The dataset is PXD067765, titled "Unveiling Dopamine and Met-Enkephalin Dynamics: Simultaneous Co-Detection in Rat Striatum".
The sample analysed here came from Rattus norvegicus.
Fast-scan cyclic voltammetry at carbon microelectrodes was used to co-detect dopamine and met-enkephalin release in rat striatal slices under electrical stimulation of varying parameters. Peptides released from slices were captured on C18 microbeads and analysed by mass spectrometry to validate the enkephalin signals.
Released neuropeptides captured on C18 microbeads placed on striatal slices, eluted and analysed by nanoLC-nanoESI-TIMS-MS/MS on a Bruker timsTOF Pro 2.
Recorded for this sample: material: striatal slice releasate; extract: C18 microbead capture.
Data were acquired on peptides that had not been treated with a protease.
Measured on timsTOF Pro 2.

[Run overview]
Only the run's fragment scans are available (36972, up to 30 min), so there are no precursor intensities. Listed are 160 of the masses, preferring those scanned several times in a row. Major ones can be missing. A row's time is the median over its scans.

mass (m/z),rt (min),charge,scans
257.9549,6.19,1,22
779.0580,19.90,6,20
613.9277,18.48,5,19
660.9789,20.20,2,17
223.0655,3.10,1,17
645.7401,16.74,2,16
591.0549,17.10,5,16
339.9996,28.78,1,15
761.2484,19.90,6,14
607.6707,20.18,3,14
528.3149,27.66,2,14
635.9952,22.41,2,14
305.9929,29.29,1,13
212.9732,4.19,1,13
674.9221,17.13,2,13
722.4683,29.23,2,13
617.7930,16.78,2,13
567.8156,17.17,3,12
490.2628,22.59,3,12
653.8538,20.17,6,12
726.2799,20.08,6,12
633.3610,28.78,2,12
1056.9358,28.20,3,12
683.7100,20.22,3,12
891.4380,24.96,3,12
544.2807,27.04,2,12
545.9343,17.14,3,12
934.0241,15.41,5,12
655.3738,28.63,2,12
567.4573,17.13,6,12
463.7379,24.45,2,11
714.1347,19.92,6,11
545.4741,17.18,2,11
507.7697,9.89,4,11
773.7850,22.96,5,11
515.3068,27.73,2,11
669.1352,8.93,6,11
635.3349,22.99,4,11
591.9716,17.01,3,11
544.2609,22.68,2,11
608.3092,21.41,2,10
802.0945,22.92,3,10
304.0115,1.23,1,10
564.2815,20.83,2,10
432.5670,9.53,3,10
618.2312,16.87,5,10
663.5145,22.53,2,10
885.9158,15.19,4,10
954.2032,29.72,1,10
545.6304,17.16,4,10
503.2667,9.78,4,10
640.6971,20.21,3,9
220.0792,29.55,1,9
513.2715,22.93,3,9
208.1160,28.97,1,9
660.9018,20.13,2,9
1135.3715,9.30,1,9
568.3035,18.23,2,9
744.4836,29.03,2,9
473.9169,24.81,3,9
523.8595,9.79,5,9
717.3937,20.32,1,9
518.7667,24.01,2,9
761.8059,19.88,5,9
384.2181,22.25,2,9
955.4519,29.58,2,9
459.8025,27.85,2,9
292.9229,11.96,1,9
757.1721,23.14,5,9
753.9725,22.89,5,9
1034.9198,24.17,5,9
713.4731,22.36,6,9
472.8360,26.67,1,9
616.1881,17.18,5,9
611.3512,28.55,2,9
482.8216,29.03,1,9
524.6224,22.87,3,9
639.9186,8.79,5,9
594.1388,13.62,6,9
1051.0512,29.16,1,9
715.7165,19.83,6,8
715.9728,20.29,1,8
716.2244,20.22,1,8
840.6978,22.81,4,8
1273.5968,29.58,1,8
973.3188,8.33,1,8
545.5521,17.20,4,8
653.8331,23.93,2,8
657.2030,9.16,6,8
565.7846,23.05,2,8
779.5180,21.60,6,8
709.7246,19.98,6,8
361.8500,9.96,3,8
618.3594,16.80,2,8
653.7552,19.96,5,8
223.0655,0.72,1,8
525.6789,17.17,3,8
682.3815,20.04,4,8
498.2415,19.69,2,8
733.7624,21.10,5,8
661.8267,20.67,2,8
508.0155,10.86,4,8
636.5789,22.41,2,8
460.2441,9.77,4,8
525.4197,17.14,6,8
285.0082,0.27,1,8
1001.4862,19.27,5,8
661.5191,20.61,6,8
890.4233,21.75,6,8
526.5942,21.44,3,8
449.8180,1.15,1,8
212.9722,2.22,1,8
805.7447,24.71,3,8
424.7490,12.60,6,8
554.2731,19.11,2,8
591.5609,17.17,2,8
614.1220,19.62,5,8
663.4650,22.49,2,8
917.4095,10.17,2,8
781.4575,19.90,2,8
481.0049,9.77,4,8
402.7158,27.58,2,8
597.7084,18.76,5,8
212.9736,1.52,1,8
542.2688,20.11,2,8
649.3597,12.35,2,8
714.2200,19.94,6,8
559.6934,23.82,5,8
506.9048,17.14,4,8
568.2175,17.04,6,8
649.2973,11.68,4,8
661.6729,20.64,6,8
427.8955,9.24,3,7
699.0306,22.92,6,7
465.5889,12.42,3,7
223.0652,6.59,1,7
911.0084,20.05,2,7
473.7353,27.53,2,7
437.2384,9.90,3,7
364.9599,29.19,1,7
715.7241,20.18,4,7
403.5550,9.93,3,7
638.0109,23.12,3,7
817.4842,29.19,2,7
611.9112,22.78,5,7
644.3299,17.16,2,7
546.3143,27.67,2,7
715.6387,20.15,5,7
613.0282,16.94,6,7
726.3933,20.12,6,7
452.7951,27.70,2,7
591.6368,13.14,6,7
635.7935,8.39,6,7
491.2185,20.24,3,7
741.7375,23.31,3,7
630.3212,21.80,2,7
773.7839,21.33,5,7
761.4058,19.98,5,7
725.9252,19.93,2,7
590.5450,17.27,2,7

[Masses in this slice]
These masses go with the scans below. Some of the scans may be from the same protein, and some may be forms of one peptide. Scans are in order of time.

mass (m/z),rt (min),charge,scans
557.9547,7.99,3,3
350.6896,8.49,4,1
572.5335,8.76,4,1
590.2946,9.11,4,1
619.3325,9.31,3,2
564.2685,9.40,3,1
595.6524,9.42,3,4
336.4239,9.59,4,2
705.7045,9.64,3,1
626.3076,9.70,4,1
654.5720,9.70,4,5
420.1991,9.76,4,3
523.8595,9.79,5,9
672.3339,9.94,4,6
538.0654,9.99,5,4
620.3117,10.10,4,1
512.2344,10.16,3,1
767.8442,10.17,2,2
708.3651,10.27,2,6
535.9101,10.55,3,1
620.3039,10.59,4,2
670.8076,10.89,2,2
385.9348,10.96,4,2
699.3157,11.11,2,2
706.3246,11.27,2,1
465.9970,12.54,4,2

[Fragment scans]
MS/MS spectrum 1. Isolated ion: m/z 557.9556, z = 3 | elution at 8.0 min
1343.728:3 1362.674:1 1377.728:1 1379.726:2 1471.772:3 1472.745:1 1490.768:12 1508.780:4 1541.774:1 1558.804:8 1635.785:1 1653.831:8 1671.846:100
Fragment assignments:
1343.728 → y11
1471.772 → y12 +Q
1558.804 → y13 +S
1362.674 → b12
1490.768 → b13 +K
1541.774 → y13-17
1472.745 → b13-18
1671.846 → p
Best hit: [Acetyl]-ASQKRPSQRHGSKY, probability 90%
Source protein: Myelin basic protein (Mbp, P02688)

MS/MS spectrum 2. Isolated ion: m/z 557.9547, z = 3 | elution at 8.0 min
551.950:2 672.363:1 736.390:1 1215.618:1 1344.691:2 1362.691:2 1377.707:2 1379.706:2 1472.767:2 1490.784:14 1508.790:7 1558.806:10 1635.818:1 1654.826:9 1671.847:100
Same precursor as scan 1 and at about the same time. Recurring here: that scan's b12, b13 and y13.
Fragment assignments:
1215.618 → y10
672.363 → y11(2+) +K
736.390 → y12(2+) +Q
1558.806 → y13 +S
1362.691 → b12
1490.784 → b13 +K
1344.691 → b12-18
1472.767 → b13-18
551.950 → p-18(3+)
1671.847 → p
Best hit: [Acetyl]-ASQKRPSQRHGSKY, probability 90%
Source protein: Myelin basic protein (Mbp, P02688)

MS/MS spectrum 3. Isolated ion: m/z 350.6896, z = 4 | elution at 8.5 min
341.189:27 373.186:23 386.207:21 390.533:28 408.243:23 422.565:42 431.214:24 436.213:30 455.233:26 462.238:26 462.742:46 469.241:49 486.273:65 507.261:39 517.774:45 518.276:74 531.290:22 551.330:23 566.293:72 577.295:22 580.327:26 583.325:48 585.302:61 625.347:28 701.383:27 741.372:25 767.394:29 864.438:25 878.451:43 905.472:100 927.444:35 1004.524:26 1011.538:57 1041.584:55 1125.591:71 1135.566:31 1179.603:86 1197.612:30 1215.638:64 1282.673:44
Fragment assignments:
341.189 → b3 +RPS
469.241 → b4 +Q
625.347 → b5 +R
517.774 → b9(2+)
1197.612 → b10 +Y
373.186 → b6-17(2+)
1179.603 → b10-18
436.213 → internal-GSKY
Best hit: RPSQRHGSKYLA, probability 70%
Source protein: Myelin basic protein (Mbp, P02688), if the peptide is right

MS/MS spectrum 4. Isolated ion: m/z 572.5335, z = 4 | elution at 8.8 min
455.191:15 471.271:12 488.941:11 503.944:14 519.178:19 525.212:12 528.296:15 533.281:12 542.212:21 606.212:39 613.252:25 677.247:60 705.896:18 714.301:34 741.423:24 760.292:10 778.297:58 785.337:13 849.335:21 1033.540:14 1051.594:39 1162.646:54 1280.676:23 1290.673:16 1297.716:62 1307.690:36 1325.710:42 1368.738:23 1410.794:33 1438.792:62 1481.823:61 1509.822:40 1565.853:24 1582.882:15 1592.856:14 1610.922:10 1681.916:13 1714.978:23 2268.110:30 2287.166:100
Fragment assignments:
519.178 → y4
606.212 → y5 +S
677.247 → y6 +A
778.297 → y7 +T
849.335 → y8 +A
1162.646 → b10
1325.710 → b11 +Y
1438.792 → b12 +L
1509.822 → b13 +A
503.944 → b13(3+)
1681.916 → b15 +TA
455.191 → y4-64
542.212 → y5-64
613.252 → y6-64
714.301 → y7-64
760.292 → y7-18
785.337 → y8-64
1307.690 → b11-18
1592.856 → b14-18
1297.716 → a11
1410.794 → a12
1481.823 → a13
Best hit: KRPSQRHGSKYLATASTM[Oxidation]DH, probability 90%
Source protein: Myelin basic protein (Mbp, P02688)

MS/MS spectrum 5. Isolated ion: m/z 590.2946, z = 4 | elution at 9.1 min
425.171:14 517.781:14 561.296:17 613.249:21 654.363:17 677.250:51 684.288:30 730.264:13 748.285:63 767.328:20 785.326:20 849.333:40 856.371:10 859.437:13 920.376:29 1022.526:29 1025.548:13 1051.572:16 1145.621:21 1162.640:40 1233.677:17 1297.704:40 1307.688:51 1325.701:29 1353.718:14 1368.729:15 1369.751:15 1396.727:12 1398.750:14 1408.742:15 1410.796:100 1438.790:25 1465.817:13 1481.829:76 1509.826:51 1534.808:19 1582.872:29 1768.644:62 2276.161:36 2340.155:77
Relative to scan 4, this peptide measures about 71.04 Da heavier. Recurring here: scan 4's b10, b11, b12 and b13. Shifted by that mass: that scan's y5 to 677.250 (y6 here), y6 to 748.285 (y7 here), y7 to 849.333 (y8 here), y8 to 920.376 (y9 here).
Fragment assignments:
677.250 → y6
748.285 → y7 +A
849.333 → y8 +T
425.171 → y8(2+)
920.376 → y9 +A
517.781 → b9(2+)
1162.640 → b10 +K
1325.701 → b11 +Y
1438.790 → b12 +L
1509.826 → b13 +A
613.249 → y6-64
684.288 → y7-64
785.326 → y8-64
856.371 → y9-64
1145.621 → b10-17
1307.688 → b11-18
1297.704 → a11
1410.796 → a12
1481.829 → a13
Best hit: KRPSQRHGSKYLATASTM[Oxidation]DHA, probability 90%
Source protein: Myelin basic protein (Mbp, P02688)

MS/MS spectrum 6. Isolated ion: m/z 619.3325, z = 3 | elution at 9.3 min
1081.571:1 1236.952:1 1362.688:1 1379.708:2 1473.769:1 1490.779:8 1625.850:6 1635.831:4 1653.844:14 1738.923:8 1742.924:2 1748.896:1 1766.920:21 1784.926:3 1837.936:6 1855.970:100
Compared with scan 1, the neutral mass is about 184.13 Da heavier. The peaks in common include scan 1's b12 and b13. Shifted by that mass: that scan's y13 to 1742.924 (y15 here).
Fragment assignments:
1742.924 → y15
1081.571 → b9
1362.688 → b12 +HGS
1490.779 → b13 +K
1653.844 → b14 +Y
1766.920 → b15 +L
1473.769 → b13-17
1635.831 → b14-18
1748.896 → b15-18
1625.850 → a14
1738.923 → a15
1855.970 → p
Best hit: [Acetyl]-ASQKRPSQRHGSKYLA, probability 90%
Source protein: Myelin basic protein (Mbp, P02688)

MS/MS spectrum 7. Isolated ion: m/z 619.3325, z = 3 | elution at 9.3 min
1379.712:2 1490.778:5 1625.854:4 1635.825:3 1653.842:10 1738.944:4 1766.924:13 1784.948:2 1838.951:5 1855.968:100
Same precursor as scan 6 and at about the same time. Recurring here: scan 6's b13, b14 and b15.
Fragment assignments:
1490.778 → b13
1653.842 → b14 +Y
1766.924 → b15 +L
1635.825 → b14-18
1625.854 → a14
1738.944 → a15
1855.968 → p
Best hit: [Acetyl]-ASQKRPSQRHGSKYLA, probability 60%
Source protein: Myelin basic protein (Mbp, P02688), if the peptide is right

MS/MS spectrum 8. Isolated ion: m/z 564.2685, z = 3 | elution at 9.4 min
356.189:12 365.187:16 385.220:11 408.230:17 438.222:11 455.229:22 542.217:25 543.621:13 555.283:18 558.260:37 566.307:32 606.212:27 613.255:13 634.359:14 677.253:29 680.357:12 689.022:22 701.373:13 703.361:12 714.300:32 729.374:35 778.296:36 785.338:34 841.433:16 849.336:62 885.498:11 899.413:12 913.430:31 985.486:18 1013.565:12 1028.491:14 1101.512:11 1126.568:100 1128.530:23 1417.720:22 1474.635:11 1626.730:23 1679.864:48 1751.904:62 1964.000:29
Against scan 4, this peptide measures about 596.32 Da lighter. Recurring here: that scan's y5, y6, y7 and y8. Shifted by that mass: scan 4's b11 to 729.374 (b6 here).
Fragment assignments:
606.212 → y5
677.253 → y6 +A
778.296 → y7 +T
849.336 → y8 +A
438.222 → b4
566.307 → b5 +K
729.374 → b6 +Y
365.187 → b6(2+)
542.217 → y5-64
613.255 → y6-64
714.300 → y7-64
785.338 → y8-64
356.189 → b6-18(2+)
701.373 → a6
558.260 → p-18(3+)
Best hit: RHGSKYLATASTM[Oxidation]DH, probability 99%
Source protein: Myelin basic protein (Mbp, P02688)

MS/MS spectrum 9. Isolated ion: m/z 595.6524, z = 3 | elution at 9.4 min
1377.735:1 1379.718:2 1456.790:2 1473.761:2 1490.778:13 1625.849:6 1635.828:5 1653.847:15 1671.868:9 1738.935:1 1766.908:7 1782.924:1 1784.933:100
Against scan 6, the neutral mass is about 71.04 Da lighter. Recurring here: scan 6's b13 and b14. Moved by the same mass: scan 6's y15 to 1671.868 (y14 here).
Fragment assignments:
1456.790 → y12
1671.868 → y14 +SQ
1490.778 → b13
1653.847 → b14 +Y
1473.761 → b13-17
1635.828 → b14-18
1625.849 → a14
1784.933 → p
Best hit: [Acetyl]-ASQKRPSQRHGSKYL, probability 90%
Source protein: Myelin basic protein (Mbp, P02688)

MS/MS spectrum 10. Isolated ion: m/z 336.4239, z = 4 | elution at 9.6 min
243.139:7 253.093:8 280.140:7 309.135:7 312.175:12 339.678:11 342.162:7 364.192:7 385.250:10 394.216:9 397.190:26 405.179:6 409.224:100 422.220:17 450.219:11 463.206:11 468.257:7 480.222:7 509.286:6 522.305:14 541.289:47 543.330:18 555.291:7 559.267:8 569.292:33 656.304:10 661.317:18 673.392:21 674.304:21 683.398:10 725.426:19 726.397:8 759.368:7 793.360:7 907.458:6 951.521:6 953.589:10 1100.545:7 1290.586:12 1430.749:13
Fragment assignments:
312.175 → y2 +RH
409.224 → y3 +P
522.305 → y4 +L
726.397 → y6 +GF
364.192 → y9(3+) +ARH
253.093 → b2 +DH
480.222 → b4 +AR
309.135 → b5(2+) +H
674.304 → b6 +G
463.206 → b4-17
656.304 → b6-18
422.220 → internal-ARHG
Best hit: DHARHGFLPRH, probability 98%
Source protein: Myelin basic protein (Mbp, P02688)

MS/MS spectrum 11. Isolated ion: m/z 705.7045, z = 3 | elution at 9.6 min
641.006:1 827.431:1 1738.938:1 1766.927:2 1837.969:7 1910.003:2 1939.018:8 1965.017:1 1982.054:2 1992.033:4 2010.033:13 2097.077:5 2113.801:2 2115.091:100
Fragment assignments:
827.431 → b14(2+)
1766.927 → b15 +L
1837.969 → b16 +A
1939.018 → b17 +T
2010.033 → b18 +A
1992.033 → b18-18
1738.938 → a15
1982.054 → a18
2115.091 → p
Best hit: [Acetyl]-ASQKRPSQRHGSKYLATAS, probability 75%
Source protein: Myelin basic protein (Mbp, P02688), if the peptide is right

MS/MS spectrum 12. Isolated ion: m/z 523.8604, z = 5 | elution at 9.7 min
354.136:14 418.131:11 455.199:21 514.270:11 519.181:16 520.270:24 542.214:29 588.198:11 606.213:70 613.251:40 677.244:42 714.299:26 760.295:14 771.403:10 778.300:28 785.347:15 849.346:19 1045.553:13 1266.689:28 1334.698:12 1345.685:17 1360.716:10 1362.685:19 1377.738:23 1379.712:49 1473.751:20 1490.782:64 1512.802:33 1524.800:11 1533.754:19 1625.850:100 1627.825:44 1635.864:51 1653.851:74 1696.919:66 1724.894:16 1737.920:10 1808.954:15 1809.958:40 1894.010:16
Relative to scan 4, the neutral mass is about 328.16 Da heavier. Shared peaks include scan 4's y4, y5, y6, y7 and y8. Moved by the same mass: that scan's b10 to 1490.782 (b13 here), b11 to 1653.851 (b14 here).
Fragment assignments:
418.131 → y3 +M[Oxidation]DH
519.181 → y4 +T
606.213 → y5 +S
677.244 → y6 +A
778.300 → y7 +T
849.346 → y8 +A
1362.685 → b12
1490.782 → b13 +K
1653.851 → b14 +Y
354.136 → y3-64
542.214 → y5-64
588.198 → y5-18
613.251 → y6-64
714.299 → y7-64
760.295 → y7-18
1345.685 → b12-17
1473.751 → b13-17
1635.864 → b14-18
1334.698 → a12
1625.850 → a14
520.270 → p-18(5+)
Best hit: [Acetyl]-ASQKRPSQRHGSKYLATASTM[Oxidation]DH, probability 90%
Source protein: Myelin basic protein (Mbp, P02688)

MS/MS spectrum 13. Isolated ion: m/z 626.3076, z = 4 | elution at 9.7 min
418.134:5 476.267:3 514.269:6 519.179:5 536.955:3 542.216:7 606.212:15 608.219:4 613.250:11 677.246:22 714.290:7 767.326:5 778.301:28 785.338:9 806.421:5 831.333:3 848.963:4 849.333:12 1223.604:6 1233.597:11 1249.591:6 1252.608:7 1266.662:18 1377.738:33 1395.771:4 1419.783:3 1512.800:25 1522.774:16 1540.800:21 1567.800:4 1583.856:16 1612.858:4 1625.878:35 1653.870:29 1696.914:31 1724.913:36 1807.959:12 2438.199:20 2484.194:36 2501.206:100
Relative to scan 4, this peptide measures about 215.10 Da heavier. Shared peaks include that scan's y4, y5, y6, y7 and y8. Shifted by that mass: that scan's b10 to 1377.738 (b12 here), b11 to 1540.800 (b13 here), b12 to 1653.870 (b14 here), b13 to 1724.913 (b15 here).
Fragment assignments:
418.134 → y3 +M[Oxidation]DH
519.179 → y4 +T
606.212 → y5 +S
677.246 → y6 +A
778.301 → y7 +T
849.333 → y8 +A
1377.738 → b12
1540.800 → b13 +Y
514.269 → b13(3+)
1653.870 → b14 +L
1724.913 → b15 +A
542.216 → y5-64
613.250 → y6-64
714.290 → y7-64
785.338 → y8-64
831.333 → y8-18
1522.774 → b13-18
1807.959 → b16-18
1512.800 → a13
1625.878 → a14
1696.914 → a15
Best hit: SQKRPSQRHGSKYLATASTM[Oxidation]DH, probability 90%
Source protein: Myelin basic protein (Mbp, P02688)

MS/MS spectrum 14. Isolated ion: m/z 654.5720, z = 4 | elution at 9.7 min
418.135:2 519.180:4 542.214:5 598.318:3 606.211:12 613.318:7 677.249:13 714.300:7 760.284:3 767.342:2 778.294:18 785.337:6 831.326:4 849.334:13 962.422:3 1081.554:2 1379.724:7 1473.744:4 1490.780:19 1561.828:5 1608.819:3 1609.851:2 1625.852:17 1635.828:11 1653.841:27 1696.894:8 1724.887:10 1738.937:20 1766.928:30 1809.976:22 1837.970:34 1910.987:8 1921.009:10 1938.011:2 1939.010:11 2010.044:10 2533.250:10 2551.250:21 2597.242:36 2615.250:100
Same neutral mass as scan 12, in a different charge state and at about the same time. Shared peaks include scan 12's b13, b14, y3, y4, y5, y6, y7 and y8.
Fragment assignments:
418.135 → y3 +M[Oxidation]DH
519.180 → y4 +T
606.211 → y5 +S
677.249 → y6 +A
778.294 → y7 +T
849.334 → y8 +A
962.422 → y9 +L
1490.780 → b13
1653.841 → b14 +Y
1766.928 → b15 +L
1837.970 → b16 +A
1939.010 → b17 +T
2010.044 → b18 +A
542.214 → y5-64
714.300 → y7-64
760.284 → y7-18
785.337 → y8-64
831.326 → y8-18
1473.744 → b13-17
1635.828 → b14-18
1921.009 → b17-18
1625.852 → a14
1738.937 → a15
1809.976 → a16
2615.250 → p
Best hit: [Acetyl]-ASQKRPSQRHGSKYLATASTM[Oxidation]DH, probability 90%
Source protein: Myelin basic protein (Mbp, P02688)

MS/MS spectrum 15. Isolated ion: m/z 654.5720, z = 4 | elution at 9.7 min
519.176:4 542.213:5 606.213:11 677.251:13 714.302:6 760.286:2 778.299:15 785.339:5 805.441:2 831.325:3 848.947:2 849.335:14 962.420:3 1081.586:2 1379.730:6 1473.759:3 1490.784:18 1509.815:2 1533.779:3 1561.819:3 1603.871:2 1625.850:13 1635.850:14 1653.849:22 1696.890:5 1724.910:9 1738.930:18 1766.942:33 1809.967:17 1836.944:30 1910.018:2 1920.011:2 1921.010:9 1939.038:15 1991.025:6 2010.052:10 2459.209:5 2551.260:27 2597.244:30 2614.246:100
Same precursor as scan 14 and at about the same time. Recurring here: scan 14's b14, b15, b18, y5, y6, y7, y8 and y9.
Fragment assignments:
606.213 → y5
677.251 → y6 +A
778.299 → y7 +T
849.335 → y8 +A
962.420 → y9 +L
1081.586 → b9
1490.784 → b13
1653.849 → b14 +Y
1766.942 → b15 +L
2010.052 → b18 +ATA
542.213 → y5-64
714.302 → y7-64
760.286 → y7-18
785.339 → y8-64
831.325 → y8-18
1473.759 → b13-17
1635.850 → b14-18
1921.010 → b17-18
1625.850 → a14
1738.930 → a15
Best hit: [Acetyl]-ASQKRPSQRHGSKYLATASTM[Oxidation]DH, probability 90%
Source protein: Myelin basic protein (Mbp, P02688)

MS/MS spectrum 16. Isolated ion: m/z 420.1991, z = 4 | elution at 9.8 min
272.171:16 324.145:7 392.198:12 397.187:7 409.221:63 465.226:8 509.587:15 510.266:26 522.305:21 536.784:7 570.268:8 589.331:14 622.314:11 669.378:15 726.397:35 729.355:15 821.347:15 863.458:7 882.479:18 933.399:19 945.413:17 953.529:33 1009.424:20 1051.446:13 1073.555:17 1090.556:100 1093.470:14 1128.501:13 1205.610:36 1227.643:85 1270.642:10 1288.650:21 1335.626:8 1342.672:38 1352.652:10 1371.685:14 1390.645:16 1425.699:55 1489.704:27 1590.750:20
Relative to scan 10, the neutral mass is about 335.10 Da heavier. Shared peaks include that scan's y3, y4 and y6. Shifted by that mass: that scan's b6 to 1009.424 (b9 here).
Fragment assignments:
409.221 → y3 +PRH
522.305 → y4 +L
669.378 → y5 +F
726.397 → y6 +G
863.458 → y7 +H
510.266 → y8(2+) +R
1090.556 → y9 +A
1227.643 → y10 +H
1342.672 → y11 +D
1489.704 → y12 +M[Oxidation]
1590.750 → y13 +T
1009.424 → b9
392.198 → y3-17
1073.555 → y9-17
1425.699 → y12-64
945.413 → b9-64
Best hit: STM[Oxidation]DHARHGFLPRH, probability 99%
Source protein: Myelin basic protein (Mbp, P02688)

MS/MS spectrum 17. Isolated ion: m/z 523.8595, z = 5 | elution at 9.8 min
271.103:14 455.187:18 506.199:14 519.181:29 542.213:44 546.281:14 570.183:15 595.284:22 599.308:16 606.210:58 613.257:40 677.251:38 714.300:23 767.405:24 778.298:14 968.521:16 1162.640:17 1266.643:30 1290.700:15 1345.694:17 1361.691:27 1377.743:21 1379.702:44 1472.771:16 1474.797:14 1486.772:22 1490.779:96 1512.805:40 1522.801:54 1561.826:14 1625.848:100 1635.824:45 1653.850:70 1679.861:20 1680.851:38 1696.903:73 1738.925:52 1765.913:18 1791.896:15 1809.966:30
Same neutral mass as scan 14, at another charge and at about the same time. The peaks in common include that scan's b13, b14, y4, y5, y6 and y7.
Fragment assignments:
271.103 → y2 +DH
519.181 → y4 +TM[Oxidation]
606.210 → y5 +S
677.251 → y6 +A
778.298 → y7 +T
1490.779 → b13
1653.850 → b14 +Y
455.187 → y4-64
542.213 → y5-64
613.257 → y6-64
714.300 → y7-64
1472.771 → b13-18
1635.824 → b14-18
1625.848 → a14
Best hit: [Acetyl]-ASQKRPSQRHGSKYLATASTM[Oxidation]DH, probability 90%
Source protein: Myelin basic protein (Mbp, P02688)

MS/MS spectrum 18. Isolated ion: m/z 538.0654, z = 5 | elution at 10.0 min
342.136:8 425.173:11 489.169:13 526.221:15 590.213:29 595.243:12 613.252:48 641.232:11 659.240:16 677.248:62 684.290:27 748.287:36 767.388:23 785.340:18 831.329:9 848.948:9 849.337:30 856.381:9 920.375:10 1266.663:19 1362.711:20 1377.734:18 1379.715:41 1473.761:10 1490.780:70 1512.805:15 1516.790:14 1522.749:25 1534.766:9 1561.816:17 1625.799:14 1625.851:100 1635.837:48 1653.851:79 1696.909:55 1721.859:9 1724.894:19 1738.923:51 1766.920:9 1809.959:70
Compared with scan 12, the neutral mass is about 71.02 Da heavier. The peaks in common include that scan's b12, b13 and b14. Shifted by that mass: that scan's y4 to 590.213 (y5 here), y5 to 677.248 (y6 here), y7 to 849.337 (y8 here), y8 to 920.375 (y9 here).
Fragment assignments:
342.136 → y3 +DHA
489.169 → y4 +M[Oxidation]
590.213 → y5 +T
677.248 → y6 +S
748.287 → y7 +A
849.337 → y8 +T
425.173 → y8(2+)
920.375 → y9 +A
1362.711 → b12
1490.780 → b13 +K
1653.851 → b14 +Y
1766.920 → b15 +L
526.221 → y5-64
613.252 → y6-64
659.240 → y6-18
684.290 → y7-64
785.340 → y8-64
831.329 → y8-18
856.381 → y9-64
1473.761 → b13-17
1635.837 → b14-18
1625.851 → a14
1738.923 → a15
Best hit: [Acetyl]-ASQKRPSQRHGSKYLATASTM[Oxidation]DHA, probability 90%
Source protein: Myelin basic protein (Mbp, P02688)

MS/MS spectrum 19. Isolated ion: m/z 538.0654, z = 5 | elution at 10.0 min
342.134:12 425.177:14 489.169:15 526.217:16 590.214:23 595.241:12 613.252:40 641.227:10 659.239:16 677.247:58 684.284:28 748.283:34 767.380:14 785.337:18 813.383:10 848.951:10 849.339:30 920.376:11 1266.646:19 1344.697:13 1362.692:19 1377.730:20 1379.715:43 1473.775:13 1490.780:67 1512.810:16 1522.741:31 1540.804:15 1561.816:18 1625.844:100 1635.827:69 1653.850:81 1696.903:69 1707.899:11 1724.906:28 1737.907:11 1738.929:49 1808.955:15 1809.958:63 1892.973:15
The same precursor as scan 18 and at about the same time. Recurring here: scan 18's y3, y4, y5, y6, y7, y8, y8(2+) and y9.
Fragment assignments:
342.134 → y3 +DHA
489.169 → y4 +M[Oxidation]
590.214 → y5 +T
677.247 → y6 +S
748.283 → y7 +A
849.339 → y8 +T
425.177 → y8(2+)
920.376 → y9 +A
1362.692 → b12
1490.780 → b13 +K
1653.850 → b14 +Y
526.217 → y5-64
613.252 → y6-64
659.239 → y6-18
684.284 → y7-64
785.337 → y8-64
1344.697 → b12-18
1473.775 → b13-17
1635.827 → b14-18
1625.844 → a14
Best hit: [Acetyl]-ASQKRPSQRHGSKYLATASTM[Oxidation]DHA, probability 90%
Source protein: Myelin basic protein (Mbp, P02688)

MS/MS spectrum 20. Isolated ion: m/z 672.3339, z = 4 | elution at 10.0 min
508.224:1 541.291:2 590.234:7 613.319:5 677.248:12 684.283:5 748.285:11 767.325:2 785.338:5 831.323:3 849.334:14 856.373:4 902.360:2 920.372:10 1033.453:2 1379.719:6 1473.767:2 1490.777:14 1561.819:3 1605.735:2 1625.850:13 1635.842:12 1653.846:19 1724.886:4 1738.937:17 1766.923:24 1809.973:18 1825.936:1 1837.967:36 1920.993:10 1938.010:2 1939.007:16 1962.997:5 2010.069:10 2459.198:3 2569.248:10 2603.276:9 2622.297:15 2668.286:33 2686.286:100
The same neutral mass as scan 18, in a different charge state and at about the same time. Shared peaks include that scan's b13, b14, b15, y6, y7, y8 and y9.
Fragment assignments:
677.248 → y6
748.285 → y7 +A
849.334 → y8 +T
920.372 → y9 +A
1033.453 → y10 +L
1605.735 → y15
541.291 → b9(2+)
1490.777 → b13
1653.846 → b14 +Y
1766.923 → b15 +L
1837.967 → b16 +A
1939.007 → b17 +T
2010.069 → b18 +A
684.283 → y7-64
785.338 → y8-64
831.323 → y8-18
856.373 → y9-64
902.360 → y9-18
508.224 → y10-18(2+)
1473.767 → b13-17
1635.842 → b14-18
1920.993 → b17-18
1625.850 → a14
1738.937 → a15
1809.973 → a16
2686.286 → p
Best hit: [Acetyl]-ASQKRPSQRHGSKYLATASTM[Oxidation]DHA, probability 90%
Source protein: Myelin basic protein (Mbp, P02688)

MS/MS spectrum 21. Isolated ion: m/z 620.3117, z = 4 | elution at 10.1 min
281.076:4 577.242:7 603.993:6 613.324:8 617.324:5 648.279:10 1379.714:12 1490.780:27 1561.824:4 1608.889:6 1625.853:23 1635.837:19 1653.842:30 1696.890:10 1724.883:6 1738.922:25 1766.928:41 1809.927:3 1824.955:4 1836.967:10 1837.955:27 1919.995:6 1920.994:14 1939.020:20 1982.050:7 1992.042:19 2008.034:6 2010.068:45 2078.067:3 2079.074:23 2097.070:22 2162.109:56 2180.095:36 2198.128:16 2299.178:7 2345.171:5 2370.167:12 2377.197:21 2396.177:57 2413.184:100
Compared with scan 14, the neutral mass is about 137.04 Da lighter. The peaks in common include scan 14's b13, b14, b15, b16, b17 and b18.
Fragment assignments:
281.076 → y2 +M[Oxidation]D
613.324 → b5
1490.780 → b13
1653.842 → b14 +Y
1766.928 → b15 +L
1837.955 → b16 +A
1939.020 → b17 +T
2010.068 → b18 +A
2097.070 → b19 +S
2198.128 → b20 +T
2345.171 → b21 +M[Oxidation]
577.242 → y6-64
648.279 → y7-64
1635.837 → b14-18
1920.994 → b17-18
1992.042 → b18-18
2079.074 → b19-18
2180.095 → b20-18
1625.853 → a14
1738.922 → a15
1982.050 → a18
Best hit: [Acetyl]-ASQKRPSQRHGSKYLATASTM[Oxidation]D, probability 85%
Source protein: Myelin basic protein (Mbp, P02688)

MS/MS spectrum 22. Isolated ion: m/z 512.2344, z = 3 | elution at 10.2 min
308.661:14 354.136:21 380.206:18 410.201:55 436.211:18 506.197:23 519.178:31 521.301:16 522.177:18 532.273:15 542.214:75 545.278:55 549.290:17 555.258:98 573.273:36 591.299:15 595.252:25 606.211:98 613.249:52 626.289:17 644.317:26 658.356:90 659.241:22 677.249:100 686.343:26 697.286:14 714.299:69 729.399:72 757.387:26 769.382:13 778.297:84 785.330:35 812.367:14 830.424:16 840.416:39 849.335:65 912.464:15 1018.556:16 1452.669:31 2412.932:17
Against scan 8, the neutral mass is about 156.10 Da lighter. The peaks in common include scan 8's y5, y6, y7 and y8. Moved by the same mass: that scan's b5 to 410.201 (b4 here), b6 to 573.273 (b5 here).
Fragment assignments:
519.178 → y4
606.211 → y5 +S
677.249 → y6 +A
778.297 → y7 +T
849.335 → y8 +A
410.201 → b4
573.273 → b5 +Y
686.343 → b6 +L
757.387 → b7 +A
354.136 → y3-64
542.214 → y5-64
613.249 → y6-64
659.241 → y6-18
714.299 → y7-64
785.330 → y8-64
555.258 → b5-18
840.416 → b8-18
912.464 → b9-17
545.278 → a5
658.356 → a6
729.399 → a7
436.211 → internal-GSKY
Best hit: HGSKYLATASTM[Oxidation]DH, probability 99%
Source protein: Myelin basic protein (Mbp, P02688)

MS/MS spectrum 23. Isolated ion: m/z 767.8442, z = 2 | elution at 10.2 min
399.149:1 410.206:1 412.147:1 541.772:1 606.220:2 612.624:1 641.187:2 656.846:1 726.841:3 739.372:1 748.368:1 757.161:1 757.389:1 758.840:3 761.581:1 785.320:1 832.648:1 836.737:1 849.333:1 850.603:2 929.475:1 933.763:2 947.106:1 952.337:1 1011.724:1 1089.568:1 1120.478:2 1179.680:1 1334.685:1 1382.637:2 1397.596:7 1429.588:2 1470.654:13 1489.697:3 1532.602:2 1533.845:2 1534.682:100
The same neutral mass as scan 22, in a different charge state and at about the same time. Recurring here: scan 22's b4, b7, y5 and y8.
Fragment assignments:
606.220 → y5
849.333 → y8 +ATA
1397.596 → y13
410.206 → b4
757.389 → b7 +YLA
929.475 → b9 +TA
739.372 → b7-18
758.840 → p-18(2+)
1534.682 → p
Best hit: HGSKYLATASTM[Oxidation]DH, probability 90%
Source protein: Myelin basic protein (Mbp, P02688)

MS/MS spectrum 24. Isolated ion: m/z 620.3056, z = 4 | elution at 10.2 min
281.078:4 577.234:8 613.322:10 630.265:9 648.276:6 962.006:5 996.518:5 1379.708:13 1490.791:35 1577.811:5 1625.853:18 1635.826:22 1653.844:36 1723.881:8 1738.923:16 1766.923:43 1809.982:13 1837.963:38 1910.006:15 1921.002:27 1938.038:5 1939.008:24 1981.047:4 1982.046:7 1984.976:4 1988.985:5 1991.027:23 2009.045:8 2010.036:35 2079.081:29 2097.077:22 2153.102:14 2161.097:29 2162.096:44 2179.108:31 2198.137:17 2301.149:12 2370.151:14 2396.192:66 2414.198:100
The same precursor as scan 21 and at about the same time. The peaks in common include that scan's b14, b15, b16, b17, b18, b19, b20 and y2.
Fragment assignments:
281.078 → y2 +M[Oxidation]D
1490.791 → b13
1653.844 → b14 +Y
1766.923 → b15 +L
1837.963 → b16 +A
1939.008 → b17 +T
2010.036 → b18 +A
2097.077 → b19 +S
2198.137 → b20 +T
577.234 → y6-64
648.276 → y7-64
2301.149 → y21-64
1635.826 → b14-18
1921.002 → b17-18
996.518 → b18-18(2+)
2079.081 → b19-18
1625.853 → a14
1738.923 → a15
1809.982 → a16
1982.046 → a18
Best hit: [Acetyl]-ASQKRPSQRHGSKYLATASTM[Oxidation]D, probability 90%
Source protein: Myelin basic protein (Mbp, P02688)

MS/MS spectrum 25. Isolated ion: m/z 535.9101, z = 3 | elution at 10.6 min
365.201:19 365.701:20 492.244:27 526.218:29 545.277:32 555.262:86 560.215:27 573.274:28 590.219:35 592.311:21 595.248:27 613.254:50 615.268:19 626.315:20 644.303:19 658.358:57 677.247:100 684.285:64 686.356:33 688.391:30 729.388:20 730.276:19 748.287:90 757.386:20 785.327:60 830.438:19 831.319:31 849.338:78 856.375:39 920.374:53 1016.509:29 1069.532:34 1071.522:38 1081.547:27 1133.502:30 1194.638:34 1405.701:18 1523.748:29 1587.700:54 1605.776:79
Against scan 22, the neutral mass is about 71.03 Da heavier. Recurring here: that scan's b5, b6 and b7. Shifted by that mass: scan 22's y4 to 590.219 (y5 here), y5 to 677.247 (y6 here), y6 to 748.287 (y7 here), y7 to 849.338 (y8 here), y8 to 920.374 (y9 here).
Fragment assignments:
590.219 → y5
677.247 → y6 +S
748.287 → y7 +A
849.338 → y8 +T
920.374 → y9 +A
573.274 → b5
686.356 → b6 +L
757.386 → b7 +A
1016.509 → b10 +TAS
526.218 → y5-64
613.254 → y6-64
684.285 → y7-64
730.276 → y7-18
785.327 → y8-64
831.319 → y8-18
856.375 → y9-64
555.262 → b5-18
545.277 → a5
658.358 → a6
729.388 → a7
Best hit: HGSKYLATASTM[Oxidation]DHA, probability 90%
Source protein: Myelin basic protein (Mbp, P02688)

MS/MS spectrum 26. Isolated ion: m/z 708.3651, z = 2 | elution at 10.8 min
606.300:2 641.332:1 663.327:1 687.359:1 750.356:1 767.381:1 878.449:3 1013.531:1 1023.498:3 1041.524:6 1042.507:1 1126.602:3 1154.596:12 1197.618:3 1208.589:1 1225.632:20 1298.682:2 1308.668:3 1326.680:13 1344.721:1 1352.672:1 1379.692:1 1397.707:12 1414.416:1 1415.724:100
Fragment assignments:
606.300 → b5
663.327 → b6 +G
750.356 → b7 +S
878.449 → b8 +K
1041.524 → b9 +Y
1154.596 → b10 +L
1225.632 → b11 +A
1326.680 → b12 +T
1023.498 → b9-18
1308.668 → b12-18
1013.531 → a9
1126.602 → a10
1298.682 → a12
1415.724 → p
Best hit: PSQRHGSKYLATA, probability 99%
Source protein: Myelin basic protein (Mbp, P02688)

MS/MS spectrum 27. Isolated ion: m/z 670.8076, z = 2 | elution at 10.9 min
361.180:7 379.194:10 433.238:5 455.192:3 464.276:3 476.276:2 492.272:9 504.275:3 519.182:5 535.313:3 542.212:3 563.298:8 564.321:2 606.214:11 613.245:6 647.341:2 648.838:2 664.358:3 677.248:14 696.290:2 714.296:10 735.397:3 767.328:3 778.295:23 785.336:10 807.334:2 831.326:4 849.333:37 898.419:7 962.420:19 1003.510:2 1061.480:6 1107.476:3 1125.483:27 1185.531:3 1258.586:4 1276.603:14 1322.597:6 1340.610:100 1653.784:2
Compared with scan 23, the neutral mass is about 194.07 Da lighter. Shared peaks include scan 23's y5 and y8. Shifted by that mass: scan 23's b9 to 735.397 (b7 here).
Fragment assignments:
519.182 → y4
606.214 → y5 +S
677.248 → y6 +A
778.295 → y7 +T
849.333 → y8 +A
962.420 → y9 +L
1125.483 → y10 +Y
379.194 → b3 +SKY
492.272 → b4 +L
664.358 → b6 +AT
735.397 → b7 +A
1185.531 → b11
542.212 → y5-64
613.245 → y6-64
714.296 → y7-64
785.336 → y8-64
831.326 → y8-18
898.419 → y9-64
1061.480 → y10-64
1107.476 → y10-18
361.180 → b3-18
647.341 → b6-17
464.276 → a4
1340.610 → p
476.276 → internal-KYLA
Best hit: SKYLATASTM[Oxidation]DH, probability 99%
Source protein: Myelin basic protein (Mbp, P02688)

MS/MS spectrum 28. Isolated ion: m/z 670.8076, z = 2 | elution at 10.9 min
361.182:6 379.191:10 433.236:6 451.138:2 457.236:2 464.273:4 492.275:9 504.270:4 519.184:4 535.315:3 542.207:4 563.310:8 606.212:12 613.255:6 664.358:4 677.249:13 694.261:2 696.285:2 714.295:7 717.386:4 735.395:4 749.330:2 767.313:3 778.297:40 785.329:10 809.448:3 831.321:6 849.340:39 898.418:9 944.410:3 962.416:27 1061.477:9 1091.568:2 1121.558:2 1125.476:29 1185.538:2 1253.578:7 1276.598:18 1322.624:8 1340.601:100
Same precursor as scan 27 and at about the same time. Recurring here: that scan's b11, y4, y5, y6, y7, y8, y9 and y10.
Fragment assignments:
519.184 → y4
606.212 → y5 +S
677.249 → y6 +A
778.297 → y7 +T
849.340 → y8 +A
962.416 → y9 +L
1125.476 → y10 +Y
1253.578 → y11 +K
379.191 → b3 +SKY
492.275 → b4 +L
563.310 → b5 +A
664.358 → b6 +T
735.395 → b7 +A
1185.538 → b11
542.207 → y5-64
613.255 → y6-64
714.295 → y7-64
785.329 → y8-64
831.321 → y8-18
898.418 → y9-64
944.410 → y9-18
1061.477 → y10-64
361.182 → b3-18
717.386 → b7-18
535.315 → a5
1340.601 → p
451.138 → internal-STM[Oxidation]D
Best hit: SKYLATASTM[Oxidation]DH, probability 99%
Source protein: Myelin basic protein (Mbp, P02688)

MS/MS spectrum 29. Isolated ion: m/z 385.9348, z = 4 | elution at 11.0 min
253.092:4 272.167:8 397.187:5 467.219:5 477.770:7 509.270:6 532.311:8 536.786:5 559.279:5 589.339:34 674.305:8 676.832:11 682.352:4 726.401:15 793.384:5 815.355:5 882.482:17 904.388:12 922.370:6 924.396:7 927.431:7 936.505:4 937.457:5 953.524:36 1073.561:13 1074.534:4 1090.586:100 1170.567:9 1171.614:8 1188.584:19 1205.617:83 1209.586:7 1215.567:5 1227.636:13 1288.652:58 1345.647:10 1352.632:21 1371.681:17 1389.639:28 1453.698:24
Against scan 16, this peptide measures about 137.06 Da lighter. Shifted by that mass: that scan's y3 to 272.167 (y2 here), y5 to 532.311 (y4 here), y6 to 589.339 (y5 here), y7 to 726.401 (y6 here), y10 to 1090.586 (y9 here).
Fragment assignments:
272.167 → y2 +PR
532.311 → y4 +FL
589.339 → y5 +G
726.401 → y6 +H
882.482 → y7 +R
953.524 → y8 +A
1090.586 → y9 +H
1205.617 → y10 +D
1352.632 → y11 +M[Oxidation]
676.832 → y11(2+)
1453.698 → y12 +T
815.355 → b7
936.505 → y8-17
1073.561 → y9-17
1188.584 → y10-17
1288.652 → y11-64
253.092 → internal-DH
Best hit: STM[Oxidation]DHARHGFLPR, probability 99%
Source protein: Myelin basic protein (Mbp, P02688)

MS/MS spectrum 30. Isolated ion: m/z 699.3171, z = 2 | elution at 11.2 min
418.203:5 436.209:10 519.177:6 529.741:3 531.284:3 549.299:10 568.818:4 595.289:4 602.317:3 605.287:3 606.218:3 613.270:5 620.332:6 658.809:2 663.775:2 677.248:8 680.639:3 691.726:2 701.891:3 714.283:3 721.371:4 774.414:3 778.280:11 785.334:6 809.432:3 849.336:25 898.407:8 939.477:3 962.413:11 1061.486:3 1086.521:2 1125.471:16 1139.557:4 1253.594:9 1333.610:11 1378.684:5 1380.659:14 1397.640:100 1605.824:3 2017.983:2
Relative to scan 27, the neutral mass is about 57.02 Da heavier. The peaks in common include scan 27's y4, y5, y6, y7, y8, y9 and y10. Moved by the same mass: that scan's b3 to 436.209 (b4 here), b4 to 549.299 (b5 here), b6 to 721.371 (b7 here).
Fragment assignments:
519.177 → y4
606.218 → y5 +S
677.248 → y6 +A
778.280 → y7 +T
849.336 → y8 +A
962.413 → y9 +L
1125.471 → y10 +Y
1253.594 → y11 +K
436.209 → b4
549.299 → b5 +L
620.332 → b6 +A
721.371 → b7 +T
785.334 → y8-64
898.407 → y9-64
1061.486 → y10-64
418.203 → b4-18
531.284 → b5-18
602.317 → b6-18
774.414 → b8-18
613.270 → b12-17(2+)
Best hit: GSKYLATASTM[Oxidation]DH, probability 99%
Source protein: Myelin basic protein (Mbp, P02688)

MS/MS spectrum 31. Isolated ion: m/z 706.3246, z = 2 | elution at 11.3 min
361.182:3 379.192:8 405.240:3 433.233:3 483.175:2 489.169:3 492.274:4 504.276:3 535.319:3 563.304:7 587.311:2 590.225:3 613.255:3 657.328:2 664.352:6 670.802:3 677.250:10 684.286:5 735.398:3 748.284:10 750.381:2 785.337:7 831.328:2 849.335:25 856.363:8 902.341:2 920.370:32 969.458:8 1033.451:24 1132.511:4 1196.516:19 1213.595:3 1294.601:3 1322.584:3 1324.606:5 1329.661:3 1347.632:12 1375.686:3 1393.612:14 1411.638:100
Against scan 27, this peptide measures about 71.03 Da heavier. The peaks in common include scan 27's b3, b4, b6 and b7. Shifted by that mass: that scan's y4 to 590.225 (y5 here), y5 to 677.250 (y6 here), y6 to 748.284 (y7 here), y7 to 849.335 (y8 here), y8 to 920.370 (y9 here).
Fragment assignments:
489.169 → y4
590.225 → y5 +T
677.250 → y6 +S
748.284 → y7 +A
849.335 → y8 +T
920.370 → y9 +A
1033.451 → y10 +L
1196.516 → y11 +Y
1324.606 → y12 +K
379.192 → b3 +SKY
492.274 → b4 +L
563.304 → b5 +A
664.352 → b6 +T
735.398 → b7 +A
1322.584 → b12
613.255 → y6-64
684.286 → y7-64
785.337 → y8-64
831.328 → y8-18
856.363 → y9-64
902.341 → y9-18
969.458 → y10-64
1132.511 → y11-64
361.182 → b3-18
535.319 → a5
1294.601 → a12
1411.638 → p
405.240 → internal-KYL
Best hit: SKYLATASTM[Oxidation]DHA, probability 99%
Source protein: Myelin basic protein (Mbp, P02688)

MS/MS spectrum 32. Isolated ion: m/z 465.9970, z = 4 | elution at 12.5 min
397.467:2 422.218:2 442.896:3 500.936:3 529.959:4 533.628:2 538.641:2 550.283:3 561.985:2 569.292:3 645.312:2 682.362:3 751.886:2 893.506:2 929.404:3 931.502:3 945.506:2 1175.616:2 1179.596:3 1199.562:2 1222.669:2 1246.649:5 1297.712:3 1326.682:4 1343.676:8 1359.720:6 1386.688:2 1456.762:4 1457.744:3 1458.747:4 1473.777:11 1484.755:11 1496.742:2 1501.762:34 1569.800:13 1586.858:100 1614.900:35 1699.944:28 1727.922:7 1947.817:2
Fragment assignments:
1179.596 → y10
1496.742 → y13 +GFL
422.218 → b4
569.292 → b5 +F
682.362 → b6 +L
1343.676 → b11
1501.762 → b13 +TG
1727.922 → b15 +IL
1326.682 → b11-17
1484.755 → b13-17
1473.777 → a13
1699.944 → a15
Best hit: ARHGFLPRHRDTGILD, probability 99%
Source protein: Myelin basic protein (Mbp, P02688)

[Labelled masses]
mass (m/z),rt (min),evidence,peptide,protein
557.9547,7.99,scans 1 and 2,[Acetyl]-ASQKRPSQRHGSKY,Mbp
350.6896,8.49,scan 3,RPSQRHGSKYLA (uncertain),"Mbp, if the peptide is right"
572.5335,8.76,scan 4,KRPSQRHGSKYLATASTM[Oxidation]DH,Mbp
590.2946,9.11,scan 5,KRPSQRHGSKYLATASTM[Oxidation]DHA,Mbp
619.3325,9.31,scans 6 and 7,[Acetyl]-ASQKRPSQRHGSKYLA,Mbp
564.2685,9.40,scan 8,RHGSKYLATASTM[Oxidation]DH,Mbp
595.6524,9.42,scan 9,[Acetyl]-ASQKRPSQRHGSKYL,Mbp
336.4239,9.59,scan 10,DHARHGFLPRH,Mbp
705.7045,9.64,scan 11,[Acetyl]-ASQKRPSQRHGSKYLATAS (uncertain),"Mbp, if the peptide is right"
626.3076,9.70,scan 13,SQKRPSQRHGSKYLATASTM[Oxidation]DH,Mbp
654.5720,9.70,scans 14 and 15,[Acetyl]-ASQKRPSQRHGSKYLATASTM[Oxidation]DH,Mbp
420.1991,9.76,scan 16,STM[Oxidation]DHARHGFLPRH,Mbp
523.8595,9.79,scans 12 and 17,[Acetyl]-ASQKRPSQRHGSKYLATASTM[Oxidation]DH,Mbp
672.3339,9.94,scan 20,[Acetyl]-ASQKRPSQRHGSKYLATASTM[Oxidation]DHA,Mbp
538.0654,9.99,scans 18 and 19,[Acetyl]-ASQKRPSQRHGSKYLATASTM[Oxidation]DHA,Mbp
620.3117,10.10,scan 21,[Acetyl]-ASQKRPSQRHGSKYLATASTM[Oxidation]D,Mbp
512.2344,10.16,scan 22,HGSKYLATASTM[Oxidation]DH,Mbp
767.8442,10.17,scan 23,HGSKYLATASTM[Oxidation]DH,Mbp
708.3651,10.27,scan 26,PSQRHGSKYLATA,Mbp
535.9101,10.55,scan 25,HGSKYLATASTM[Oxidation]DHA,Mbp
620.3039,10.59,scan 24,[Acetyl]-ASQKRPSQRHGSKYLATASTM[Oxidation]D,Mbp
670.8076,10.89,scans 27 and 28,SKYLATASTM[Oxidation]DH,Mbp
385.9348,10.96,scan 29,STM[Oxidation]DHARHGFLPR,Mbp
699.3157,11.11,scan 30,GSKYLATASTM[Oxidation]DH,Mbp
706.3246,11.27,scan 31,SKYLATASTM[Oxidation]DHA,Mbp
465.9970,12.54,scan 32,ARHGFLPRHRDTGILD,Mbp

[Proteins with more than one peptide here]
- Scans 1, 2, 4, 5, 6, 8, 9, 10, 12, 13, 14, 15, 16, 17, 18, 19, 20, 21, 22, 23, 24, 25, 26, 27, 28, 29, 30, 31 and 32: 20 peptides of Myelin basic protein (Mbp, P02688). These scans cover residues 2-40 of its 195 residues. Scans 3, 7 and 11 may belong here too.